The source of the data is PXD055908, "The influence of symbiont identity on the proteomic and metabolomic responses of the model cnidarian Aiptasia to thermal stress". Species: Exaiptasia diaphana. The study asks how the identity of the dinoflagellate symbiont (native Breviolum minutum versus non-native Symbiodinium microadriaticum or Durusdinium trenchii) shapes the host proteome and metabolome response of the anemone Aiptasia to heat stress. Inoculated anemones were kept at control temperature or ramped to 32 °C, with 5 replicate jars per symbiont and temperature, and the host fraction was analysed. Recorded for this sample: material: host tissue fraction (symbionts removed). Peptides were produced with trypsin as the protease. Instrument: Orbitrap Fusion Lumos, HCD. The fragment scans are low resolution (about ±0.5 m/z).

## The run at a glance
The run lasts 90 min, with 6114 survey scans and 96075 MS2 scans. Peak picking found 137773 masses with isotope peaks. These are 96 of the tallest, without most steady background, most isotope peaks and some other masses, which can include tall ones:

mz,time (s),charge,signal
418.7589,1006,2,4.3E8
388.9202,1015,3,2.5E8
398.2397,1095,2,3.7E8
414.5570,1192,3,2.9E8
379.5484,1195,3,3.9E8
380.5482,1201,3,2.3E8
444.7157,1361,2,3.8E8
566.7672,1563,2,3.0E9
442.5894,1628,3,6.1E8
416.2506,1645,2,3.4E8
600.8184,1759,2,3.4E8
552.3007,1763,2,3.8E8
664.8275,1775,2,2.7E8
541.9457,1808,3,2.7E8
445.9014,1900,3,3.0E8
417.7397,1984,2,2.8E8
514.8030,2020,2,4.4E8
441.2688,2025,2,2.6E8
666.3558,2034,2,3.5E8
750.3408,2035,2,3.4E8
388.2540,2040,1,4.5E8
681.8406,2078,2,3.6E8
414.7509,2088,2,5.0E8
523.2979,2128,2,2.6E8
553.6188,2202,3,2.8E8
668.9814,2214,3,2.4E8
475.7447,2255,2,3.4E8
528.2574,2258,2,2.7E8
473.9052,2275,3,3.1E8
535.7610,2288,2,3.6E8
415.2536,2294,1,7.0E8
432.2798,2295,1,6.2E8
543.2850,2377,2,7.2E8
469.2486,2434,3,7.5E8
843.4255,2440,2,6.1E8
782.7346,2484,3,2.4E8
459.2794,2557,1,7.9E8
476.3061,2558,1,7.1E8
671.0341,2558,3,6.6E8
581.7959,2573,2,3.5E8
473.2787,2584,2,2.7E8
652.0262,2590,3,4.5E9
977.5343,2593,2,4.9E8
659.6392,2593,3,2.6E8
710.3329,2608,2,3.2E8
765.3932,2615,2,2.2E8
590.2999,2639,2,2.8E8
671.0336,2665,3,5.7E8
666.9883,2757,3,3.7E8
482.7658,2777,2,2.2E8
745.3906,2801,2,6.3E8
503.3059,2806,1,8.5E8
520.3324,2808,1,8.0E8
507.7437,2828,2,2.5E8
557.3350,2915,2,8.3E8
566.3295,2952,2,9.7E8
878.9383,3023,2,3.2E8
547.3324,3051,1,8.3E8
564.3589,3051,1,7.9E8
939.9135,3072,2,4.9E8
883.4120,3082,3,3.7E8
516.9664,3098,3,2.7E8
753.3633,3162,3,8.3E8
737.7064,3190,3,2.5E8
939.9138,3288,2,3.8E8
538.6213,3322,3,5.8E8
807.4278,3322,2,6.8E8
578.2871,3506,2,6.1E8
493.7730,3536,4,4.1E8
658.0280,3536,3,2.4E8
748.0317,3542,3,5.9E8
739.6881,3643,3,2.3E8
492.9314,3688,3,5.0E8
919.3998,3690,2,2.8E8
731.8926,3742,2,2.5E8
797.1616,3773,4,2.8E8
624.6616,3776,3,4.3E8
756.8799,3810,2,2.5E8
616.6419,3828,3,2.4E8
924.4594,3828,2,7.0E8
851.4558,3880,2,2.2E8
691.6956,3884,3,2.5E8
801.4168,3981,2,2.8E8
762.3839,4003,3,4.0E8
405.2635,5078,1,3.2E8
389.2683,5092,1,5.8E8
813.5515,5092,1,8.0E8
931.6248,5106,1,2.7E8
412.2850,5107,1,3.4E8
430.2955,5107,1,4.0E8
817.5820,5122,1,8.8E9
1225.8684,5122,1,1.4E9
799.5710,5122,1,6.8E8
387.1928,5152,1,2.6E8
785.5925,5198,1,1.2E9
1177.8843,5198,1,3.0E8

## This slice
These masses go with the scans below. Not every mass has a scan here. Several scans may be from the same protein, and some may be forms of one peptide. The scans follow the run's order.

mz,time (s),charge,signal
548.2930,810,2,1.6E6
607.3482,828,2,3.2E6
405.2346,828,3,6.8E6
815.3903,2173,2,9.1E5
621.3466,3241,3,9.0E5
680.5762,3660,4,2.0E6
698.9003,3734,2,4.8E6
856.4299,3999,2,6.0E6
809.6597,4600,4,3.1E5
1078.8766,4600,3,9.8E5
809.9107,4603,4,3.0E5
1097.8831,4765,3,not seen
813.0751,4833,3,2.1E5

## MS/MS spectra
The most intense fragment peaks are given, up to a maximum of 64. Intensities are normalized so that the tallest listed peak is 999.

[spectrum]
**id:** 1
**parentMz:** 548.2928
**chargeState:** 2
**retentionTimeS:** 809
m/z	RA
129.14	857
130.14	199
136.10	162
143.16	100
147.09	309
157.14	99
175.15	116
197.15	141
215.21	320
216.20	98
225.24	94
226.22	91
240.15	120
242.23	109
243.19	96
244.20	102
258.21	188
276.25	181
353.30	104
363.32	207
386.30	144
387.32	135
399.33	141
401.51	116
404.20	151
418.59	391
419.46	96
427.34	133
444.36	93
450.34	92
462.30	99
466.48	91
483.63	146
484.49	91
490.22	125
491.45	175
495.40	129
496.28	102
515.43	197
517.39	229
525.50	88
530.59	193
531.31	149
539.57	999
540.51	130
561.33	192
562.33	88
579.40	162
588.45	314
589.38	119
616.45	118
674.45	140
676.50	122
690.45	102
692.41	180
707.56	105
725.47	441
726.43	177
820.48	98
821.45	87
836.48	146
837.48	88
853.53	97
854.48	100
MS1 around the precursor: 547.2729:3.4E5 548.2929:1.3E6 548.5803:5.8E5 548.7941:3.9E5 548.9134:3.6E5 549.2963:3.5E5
Call: ELQHALQEK
Match probability: 99%
Annotation:
- 129.14: y1-H2O
- 147.09: y1
- 215.21: a2
- 225.24: b2-H2O
- 243.19: b2
- 258.21: y2-H2O
- 276.25: y2
- 353.30: b3-H2O
- 363.32: y6^2+
- 386.30: y3-H2O
- 404.20: y3
- 427.34: y7^2+
- 517.39: y4
- 539.57: p-H2O^2+
- 561.33: b5-H2O
- 579.40: b5
- 588.45: y5
- 589.38: y5 13C
- 674.45: b6-H2O
- 692.41: b6
- 725.47: y6
- 726.43: y6 13C
- 820.48: b7
- 836.48: y7-NH3
- 837.48: y7-NH3 13C
- 853.53: y7

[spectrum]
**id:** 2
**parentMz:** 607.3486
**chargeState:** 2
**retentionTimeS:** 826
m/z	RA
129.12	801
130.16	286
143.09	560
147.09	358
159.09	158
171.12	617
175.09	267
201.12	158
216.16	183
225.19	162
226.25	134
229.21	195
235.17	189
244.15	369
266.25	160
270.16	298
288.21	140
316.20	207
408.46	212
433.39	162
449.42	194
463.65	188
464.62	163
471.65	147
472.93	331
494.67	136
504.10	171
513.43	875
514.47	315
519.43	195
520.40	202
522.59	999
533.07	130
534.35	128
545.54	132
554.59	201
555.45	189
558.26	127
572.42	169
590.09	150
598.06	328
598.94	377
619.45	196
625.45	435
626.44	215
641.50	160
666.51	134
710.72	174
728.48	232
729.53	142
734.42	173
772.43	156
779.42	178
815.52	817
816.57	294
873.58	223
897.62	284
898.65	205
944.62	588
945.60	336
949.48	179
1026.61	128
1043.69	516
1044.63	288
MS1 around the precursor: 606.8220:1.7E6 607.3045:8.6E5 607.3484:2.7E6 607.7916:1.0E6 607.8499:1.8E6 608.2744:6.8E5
Call: AVVESSKPLQR
Match probability: 99%
Annotation:
- 143.09: a2
- 171.12: b2
- 175.09: y1
- 270.16: b3
- 408.46: y7^2+
- 472.93: y8^2+
- 513.43: y4
- 514.47: y4 13C
- 522.59: y9^2+
- 598.06: p-H2O^2+
- 641.50: y5
- 728.48: y6
- 729.53: y6 13C
- 815.52: y7
- 816.57: y7 13C
- 944.62: y8
- 945.60: y8 13C
- 1026.61: y9-NH3
- 1043.69: y9
- 1044.63: y9 13C

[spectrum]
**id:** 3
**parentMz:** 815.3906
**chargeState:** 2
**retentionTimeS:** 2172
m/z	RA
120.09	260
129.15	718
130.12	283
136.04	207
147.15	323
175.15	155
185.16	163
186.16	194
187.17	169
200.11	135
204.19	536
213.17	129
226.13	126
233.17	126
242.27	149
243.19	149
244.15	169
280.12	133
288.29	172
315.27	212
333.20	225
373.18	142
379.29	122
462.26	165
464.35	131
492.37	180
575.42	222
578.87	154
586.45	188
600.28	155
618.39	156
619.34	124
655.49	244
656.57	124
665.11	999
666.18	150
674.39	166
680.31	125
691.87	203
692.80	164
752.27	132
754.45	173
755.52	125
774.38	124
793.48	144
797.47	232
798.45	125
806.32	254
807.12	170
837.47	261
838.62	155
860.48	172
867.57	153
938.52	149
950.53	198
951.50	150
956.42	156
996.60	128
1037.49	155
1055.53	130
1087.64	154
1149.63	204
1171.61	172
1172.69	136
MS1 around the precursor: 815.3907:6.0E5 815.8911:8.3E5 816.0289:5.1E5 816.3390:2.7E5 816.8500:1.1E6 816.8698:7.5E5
Call: EGDPGSHLYVLEEGK
Match probability: 99%
Annotation:
- 129.15: y1-H2O
- 136.04: immonium Y
- 147.15: y1
- 186.16: y2-H2O
- 204.19: y2
- 333.20: y3
- 462.26: y4
- 575.42: y5
- 665.11: y12^2+
- 674.39: y6
- 680.31: b7
- 793.48: b8
- 806.32: p-H2O^2+
- 837.47: y7
- 838.62: y7 13C
- 938.52: b9-H2O
- 950.53: y8
- 951.50: y8 13C
- 956.42: b9
- 1037.49: b10-H2O
- 1055.53: b10
- 1087.64: y9

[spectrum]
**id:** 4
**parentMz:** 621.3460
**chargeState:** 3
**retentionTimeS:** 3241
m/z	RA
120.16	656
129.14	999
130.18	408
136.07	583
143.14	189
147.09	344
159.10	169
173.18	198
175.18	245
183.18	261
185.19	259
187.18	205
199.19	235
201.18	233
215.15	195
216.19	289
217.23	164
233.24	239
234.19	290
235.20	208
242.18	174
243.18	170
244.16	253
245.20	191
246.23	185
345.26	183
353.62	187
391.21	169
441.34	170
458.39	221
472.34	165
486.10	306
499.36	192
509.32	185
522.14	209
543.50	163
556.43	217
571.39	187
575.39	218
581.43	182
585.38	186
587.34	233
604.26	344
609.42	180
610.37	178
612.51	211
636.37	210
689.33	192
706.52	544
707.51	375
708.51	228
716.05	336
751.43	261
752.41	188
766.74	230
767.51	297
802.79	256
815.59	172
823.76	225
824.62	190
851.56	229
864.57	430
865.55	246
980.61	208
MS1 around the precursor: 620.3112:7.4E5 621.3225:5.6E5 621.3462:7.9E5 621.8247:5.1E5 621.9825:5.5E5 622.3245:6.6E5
Call: SKELIKDAILDNDFLK
Match probability: 99%
Annotation:
- 120.16: immonium F
- 129.14: y1-H2O
- 147.09: y1
- 173.18: b3^2+
- 199.19: b2-NH3
- 216.19: b2
- 242.18: y2-H2O
- 345.26: b3
- 441.34: b4-NH3
- 458.39: b4
- 486.10: b13^3+
- 556.43: b10^2+
- 571.39: b5
- 636.37: y5
- 751.43: y6
- 864.57: y7
- 865.55: y7 13C

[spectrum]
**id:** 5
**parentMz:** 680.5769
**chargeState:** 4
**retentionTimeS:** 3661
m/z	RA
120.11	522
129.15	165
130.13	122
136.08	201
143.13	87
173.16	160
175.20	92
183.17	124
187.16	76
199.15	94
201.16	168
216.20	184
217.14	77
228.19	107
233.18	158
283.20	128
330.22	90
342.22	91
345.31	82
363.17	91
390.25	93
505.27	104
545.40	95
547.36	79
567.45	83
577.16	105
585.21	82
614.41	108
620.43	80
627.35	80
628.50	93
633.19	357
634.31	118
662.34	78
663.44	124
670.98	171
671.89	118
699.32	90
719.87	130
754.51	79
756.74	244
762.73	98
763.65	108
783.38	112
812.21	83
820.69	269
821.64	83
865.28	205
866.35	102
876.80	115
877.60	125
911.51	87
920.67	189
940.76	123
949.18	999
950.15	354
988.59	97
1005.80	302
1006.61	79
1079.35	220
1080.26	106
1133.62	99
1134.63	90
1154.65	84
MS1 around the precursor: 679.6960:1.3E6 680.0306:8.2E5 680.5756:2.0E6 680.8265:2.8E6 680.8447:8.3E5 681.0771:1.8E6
Call: EAFSQFIGSLDEIQKDKYDDSQR
Match probability: 99%
Annotation:
- 120.11: immonium F
- 136.08: immonium Y
- 173.16: a2
- 175.20: y1
- 183.17: b2-H2O
- 201.16: b2
- 330.22: b3-H2O
- 390.25: y3
- 505.27: y4
- 547.36: y13^3+
- 585.21: y14^3+
- 620.43: y5
- 633.19: y16^3+
- 670.98: y17^3+
- 762.73: y12^2+ or y19^3+
- 783.38: y6 or b14^2+
- 820.69: y13^2+
- 876.80: y14^2+
- 911.51: y7
- 920.67: y15^2+
- 949.18: y16^2+
- 1005.80: y17^2+
- 1079.35: y18^2+
- 1154.65: y9

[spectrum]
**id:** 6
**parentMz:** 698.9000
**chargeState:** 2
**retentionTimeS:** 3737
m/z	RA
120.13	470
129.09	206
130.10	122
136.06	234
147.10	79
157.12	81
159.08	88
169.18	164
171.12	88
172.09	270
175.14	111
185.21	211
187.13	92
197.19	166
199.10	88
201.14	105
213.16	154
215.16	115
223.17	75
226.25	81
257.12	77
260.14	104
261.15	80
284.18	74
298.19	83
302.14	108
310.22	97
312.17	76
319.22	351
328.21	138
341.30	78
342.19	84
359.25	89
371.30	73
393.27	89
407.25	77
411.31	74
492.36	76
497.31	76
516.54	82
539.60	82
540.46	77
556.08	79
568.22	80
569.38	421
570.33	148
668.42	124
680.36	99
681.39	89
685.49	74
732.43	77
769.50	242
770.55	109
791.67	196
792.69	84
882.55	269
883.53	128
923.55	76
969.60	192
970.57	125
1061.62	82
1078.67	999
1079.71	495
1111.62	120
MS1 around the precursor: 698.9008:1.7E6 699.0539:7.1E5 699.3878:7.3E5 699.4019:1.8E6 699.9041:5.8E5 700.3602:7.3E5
Call: NGFPVLTVPLPSR
Match probability: 99%
Annotation:
- 120.13: immonium F
- 157.12: y1-H2O
- 172.09: b2
- 175.14: y1
- 302.14: b3-NH3
- 319.22: b3
- 341.30: y3-H2O
- 342.19: y3-NH3
- 359.25: y3
- 497.31: b5-H2O
- 569.38: y5
- 570.33: y5 13C
- 668.42: y6
- 769.50: y7
- 770.55: y7 13C
- 882.55: y8
- 883.53: y8 13C
- 1061.62: y10-NH3
- 1078.67: y10
- 1079.71: y10 13C

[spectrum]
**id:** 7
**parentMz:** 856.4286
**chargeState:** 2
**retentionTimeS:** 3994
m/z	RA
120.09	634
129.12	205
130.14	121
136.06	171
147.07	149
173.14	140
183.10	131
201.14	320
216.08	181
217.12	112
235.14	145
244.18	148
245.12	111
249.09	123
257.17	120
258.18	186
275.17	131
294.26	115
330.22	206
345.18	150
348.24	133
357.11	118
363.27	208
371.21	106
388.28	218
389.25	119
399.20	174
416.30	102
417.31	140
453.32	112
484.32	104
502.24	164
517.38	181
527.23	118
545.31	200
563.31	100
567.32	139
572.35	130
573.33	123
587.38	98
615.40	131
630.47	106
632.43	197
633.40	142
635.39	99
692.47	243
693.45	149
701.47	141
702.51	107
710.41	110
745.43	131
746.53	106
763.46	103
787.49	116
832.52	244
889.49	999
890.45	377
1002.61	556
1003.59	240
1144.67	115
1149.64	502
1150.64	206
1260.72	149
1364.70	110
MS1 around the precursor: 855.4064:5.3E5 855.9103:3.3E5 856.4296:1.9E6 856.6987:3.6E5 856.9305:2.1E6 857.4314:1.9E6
Call: EAFSQFIGSLDEIQK
Match probability: 99%
Annotation:
- 120.09: immonium F
- 129.12: y1-H2O
- 147.07: y1
- 173.14: a2
- 183.10: b2-H2O
- 201.14: b2
- 257.17: y2-H2O
- 258.18: y2-NH3
- 275.17: y2
- 330.22: b3-H2O
- 348.24: b3
- 388.28: y3
- 517.38: y4
- 545.31: b5-H2O
- 563.31: b5
- 615.40: y5-NH3
- 632.43: y5
- 710.41: b6
- 745.43: y6
- 832.52: y7
- 889.49: y8
- 890.45: y8 13C
- 1002.61: y9
- 1003.59: y9 13C
- 1149.64: y10
- 1150.64: y10 13C
- 1260.72: y11-NH3
- 1364.70: y12

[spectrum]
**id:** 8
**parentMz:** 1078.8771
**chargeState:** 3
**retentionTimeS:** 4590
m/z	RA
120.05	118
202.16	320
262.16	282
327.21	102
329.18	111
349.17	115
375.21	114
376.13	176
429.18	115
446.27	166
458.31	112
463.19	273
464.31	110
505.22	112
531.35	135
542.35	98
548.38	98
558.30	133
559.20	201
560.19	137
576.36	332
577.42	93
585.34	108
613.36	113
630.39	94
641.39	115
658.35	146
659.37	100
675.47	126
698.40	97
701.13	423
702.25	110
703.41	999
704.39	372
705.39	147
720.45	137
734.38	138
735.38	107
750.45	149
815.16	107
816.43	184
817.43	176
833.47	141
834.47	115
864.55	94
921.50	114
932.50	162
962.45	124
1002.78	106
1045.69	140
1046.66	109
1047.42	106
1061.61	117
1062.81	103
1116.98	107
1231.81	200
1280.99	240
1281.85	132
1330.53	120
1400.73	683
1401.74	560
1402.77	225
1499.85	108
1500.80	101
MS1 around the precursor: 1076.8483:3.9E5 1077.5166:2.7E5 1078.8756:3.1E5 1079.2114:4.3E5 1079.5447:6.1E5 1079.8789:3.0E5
Call: SNFNLVVNDVEYLVEVPEETKIPTENSR
Match probability: 99%
Annotation:
- 120.05: immonium F
- 202.16: b2
- 262.16: y2
- 349.17: b3
- 376.13: y3
- 446.27: b4-NH3
- 463.19: b4
- 464.31: b4 13C
- 505.22: y4
- 548.38: a5
- 558.30: b5-H2O
- 559.20: b5-NH3
- 576.36: b5
- 577.42: b5 13C
- 658.35: b6-NH3
- 675.47: b6
- 701.13: y12^2+
- 703.41: y6
- 704.39: y6 13C
- 750.45: y13^2+
- 815.16: y14^2+
- 816.43: y7
- 864.55: y15^2+
- 1002.78: y17^2+
- 1045.69: y9
- 1046.66: y9 13C
- 1116.98: y19^2+
- 1280.99: y22^2+
- 1330.53: y23^2+
- 1400.73: y12
- 1401.74: y12 13C
- 1499.85: y13
- 1500.80: y13 13C

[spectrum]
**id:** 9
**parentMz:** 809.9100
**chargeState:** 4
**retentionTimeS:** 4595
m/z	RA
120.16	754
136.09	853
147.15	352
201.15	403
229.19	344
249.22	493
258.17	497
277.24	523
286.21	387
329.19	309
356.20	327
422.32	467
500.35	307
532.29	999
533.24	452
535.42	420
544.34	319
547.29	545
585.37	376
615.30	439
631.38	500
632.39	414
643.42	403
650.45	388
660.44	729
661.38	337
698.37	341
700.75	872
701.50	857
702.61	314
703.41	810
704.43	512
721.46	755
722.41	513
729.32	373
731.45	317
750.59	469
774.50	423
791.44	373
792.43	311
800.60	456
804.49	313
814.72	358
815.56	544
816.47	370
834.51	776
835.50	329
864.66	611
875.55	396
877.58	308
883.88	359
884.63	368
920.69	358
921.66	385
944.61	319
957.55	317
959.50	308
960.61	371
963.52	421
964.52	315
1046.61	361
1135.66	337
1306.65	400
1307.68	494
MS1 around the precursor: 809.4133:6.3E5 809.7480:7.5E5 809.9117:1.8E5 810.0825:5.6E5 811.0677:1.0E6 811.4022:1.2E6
Call: SNFNLVVNDVEYLVEVPEETKIPTENSR selected as M+2
Match probability: 80%
Competing matches: PFC[+57.0215]GVKFQPNEELC[+57.0215]EQVSTGLGVLRPFK [5%]
Annotation (best match):
- 120.16: immonium F
- 136.09: immonium Y
- 703.41: y6
- 774.50: b7
- 864.66: y15^2+
- 944.61: y8

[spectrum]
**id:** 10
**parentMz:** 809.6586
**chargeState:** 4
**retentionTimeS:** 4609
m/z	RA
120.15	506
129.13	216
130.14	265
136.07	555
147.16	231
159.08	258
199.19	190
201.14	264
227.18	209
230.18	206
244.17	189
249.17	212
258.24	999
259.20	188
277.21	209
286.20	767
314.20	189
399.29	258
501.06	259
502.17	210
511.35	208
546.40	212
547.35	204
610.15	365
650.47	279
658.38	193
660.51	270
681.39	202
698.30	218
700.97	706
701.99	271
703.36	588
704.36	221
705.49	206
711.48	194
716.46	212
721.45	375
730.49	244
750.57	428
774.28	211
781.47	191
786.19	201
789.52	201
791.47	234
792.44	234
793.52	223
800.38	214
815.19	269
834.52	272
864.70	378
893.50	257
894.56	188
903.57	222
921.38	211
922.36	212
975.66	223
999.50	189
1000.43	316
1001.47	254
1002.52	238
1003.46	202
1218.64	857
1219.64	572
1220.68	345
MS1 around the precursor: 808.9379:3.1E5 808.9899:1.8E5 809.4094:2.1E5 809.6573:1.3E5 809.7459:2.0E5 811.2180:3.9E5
Call: SNFNLVVNDVEYLVEVPEETKIPTENSR selected as M+1
Match probability: 90%
Annotation:
- 120.15: immonium F
- 136.07: immonium Y
- 244.17: y2-H2O
- 658.38: b6-NH3
- 700.97: y12^2+
- 703.36: y6
- 704.36: y6 13C
- 750.57: y13^2+
- 774.28: b7
- 815.19: y14^2+
- 864.70: y15^2+
- 921.38: y16^2+

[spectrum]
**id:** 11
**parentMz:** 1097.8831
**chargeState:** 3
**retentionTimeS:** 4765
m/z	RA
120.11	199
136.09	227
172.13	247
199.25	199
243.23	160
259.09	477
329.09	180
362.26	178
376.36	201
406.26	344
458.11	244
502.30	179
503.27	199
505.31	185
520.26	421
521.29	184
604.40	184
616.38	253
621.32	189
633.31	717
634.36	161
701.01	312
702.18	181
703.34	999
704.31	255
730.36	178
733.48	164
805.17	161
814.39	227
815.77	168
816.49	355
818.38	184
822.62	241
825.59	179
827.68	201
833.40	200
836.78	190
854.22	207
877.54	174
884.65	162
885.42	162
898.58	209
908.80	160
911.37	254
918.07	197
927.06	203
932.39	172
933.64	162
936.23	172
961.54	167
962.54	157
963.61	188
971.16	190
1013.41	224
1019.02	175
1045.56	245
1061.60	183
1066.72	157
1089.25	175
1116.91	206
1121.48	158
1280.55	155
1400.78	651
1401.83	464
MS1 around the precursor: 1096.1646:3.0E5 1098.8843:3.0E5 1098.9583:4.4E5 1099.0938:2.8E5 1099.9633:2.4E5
Call: [+57.0215]-SNFNLVVNDVEYLVEVPEETKIPTENSR
Match probability: 30%
Annotation:
- 120.11: immonium F
- 136.09: immonium Y
- 259.09: b2
- 376.36: y3
- 406.26: b3
- 502.30: b4-H2O
- 503.27: b4-NH3
- 505.31: y4
- 520.26: b4
- 521.29: b4 13C
- 616.38: b5-NH3
- 633.31: b5
- 634.36: b5 13C
- 701.01: y12^2+
- 703.34: y6
- 704.31: y6 13C
- 816.49: y7
- 854.22: y22^3+
- 1045.56: y9
- 1116.91: y19^2+
- 1280.55: y22^2+
- 1400.78: y12
- 1401.83: y12 13C

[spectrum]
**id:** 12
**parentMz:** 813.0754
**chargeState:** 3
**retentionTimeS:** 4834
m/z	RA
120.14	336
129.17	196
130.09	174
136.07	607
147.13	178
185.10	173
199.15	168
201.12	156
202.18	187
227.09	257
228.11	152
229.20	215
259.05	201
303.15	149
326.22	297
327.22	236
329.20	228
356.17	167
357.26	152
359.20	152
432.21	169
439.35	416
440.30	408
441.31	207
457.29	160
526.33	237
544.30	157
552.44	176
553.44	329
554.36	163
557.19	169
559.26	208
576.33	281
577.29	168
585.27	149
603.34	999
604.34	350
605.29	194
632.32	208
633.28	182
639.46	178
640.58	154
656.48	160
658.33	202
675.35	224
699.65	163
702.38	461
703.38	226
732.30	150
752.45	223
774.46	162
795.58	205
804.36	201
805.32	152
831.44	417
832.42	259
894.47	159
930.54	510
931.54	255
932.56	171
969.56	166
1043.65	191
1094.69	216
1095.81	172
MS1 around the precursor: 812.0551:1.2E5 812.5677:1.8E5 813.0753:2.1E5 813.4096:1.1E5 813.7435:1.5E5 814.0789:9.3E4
Against scan 8, the neutral mass is about 797.41 Da lighter. Recurring here: that scan's b2, b5 and b6. Shifted by that mass: that scan's y12 to 603.34 (y5 here), y13 to 702.38 (y6 here).
Call: SNFNLVVNDVEYLVEVPEETK
Match probability: 99%
Annotation:
- 120.14: immonium F
- 129.17: y1-H2O
- 136.07: immonium Y
- 147.13: y1
- 185.10: b2-NH3
- 202.18: b2
- 359.20: y3-H2O
- 559.26: b5-NH3
- 576.33: b5
- 585.27: y5-H2O
- 603.34: y5
- 604.34: y5 13C
- 658.33: b6-NH3
- 675.35: b6
- 702.38: y6
- 703.38: y6 13C
- 774.46: b7
- 831.44: y7
- 930.54: y8
- 1043.65: y9

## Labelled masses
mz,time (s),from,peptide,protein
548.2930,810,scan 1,ELQHALQEK,cGMP-dependent protein kinase (A0A913XHI6)
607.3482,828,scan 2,AVVESSKPLQR,cGMP-dependent protein kinase (A0A913XHI6)
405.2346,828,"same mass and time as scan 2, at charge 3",AVVESSKPLQR,cGMP-dependent protein kinase (A0A913XHI6)
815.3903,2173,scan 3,EGDPGSHLYVLEEGK,cGMP-dependent protein kinase (A0A913XHI6)
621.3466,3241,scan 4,SKELIKDAILDNDFLK,cGMP-dependent protein kinase (A0A913XHI6)
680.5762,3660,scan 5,EAFSQFIGSLDEIQKDKYDDSQR,cGMP-dependent protein kinase (A0A913XHI6)
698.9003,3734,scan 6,NGFPVLTVPLPSR,Calcium uniporter protein (A0A913WQA4)
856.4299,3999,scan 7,EAFSQFIGSLDEIQK,cGMP-dependent protein kinase (A0A913XHI6)
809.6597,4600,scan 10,SNFNLVVNDVEYLVEVPEETKIPTENSR selected as M+1,Calcium uniporter protein (A0A913WQA4)
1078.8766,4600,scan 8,SNFNLVVNDVEYLVEVPEETKIPTENSR,Calcium uniporter protein (A0A913WQA4)
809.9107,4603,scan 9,SNFNLVVNDVEYLVEVPEETKIPTENSR selected as M+2 (uncertain),"Calcium uniporter protein (A0A913WQA4), if the peptide is right"
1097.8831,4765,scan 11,[+57.0215]-SNFNLVVNDVEYLVEVPEETKIPTENSR (only a guess),"Calcium uniporter protein (A0A913WQA4), if the peptide is right"
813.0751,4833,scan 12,SNFNLVVNDVEYLVEVPEETK,Calcium uniporter protein (A0A913WQA4)

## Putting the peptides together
- Scans 1, 2, 3, 4, 5 and 7: 6 peptides of cGMP-dependent protein kinase (A0A913XHI6). These scans cover residues 35-43, 111-121, 128-143, 171-185 and 358-380 of its 714 residues.
- Scans 6, 8, 10 and 12: 3 peptides of Calcium uniporter protein (A0A913WQA4). These scans cover residues 56-68 and 122-149 of its 294 residues. Scans 9 and 11 may belong here too.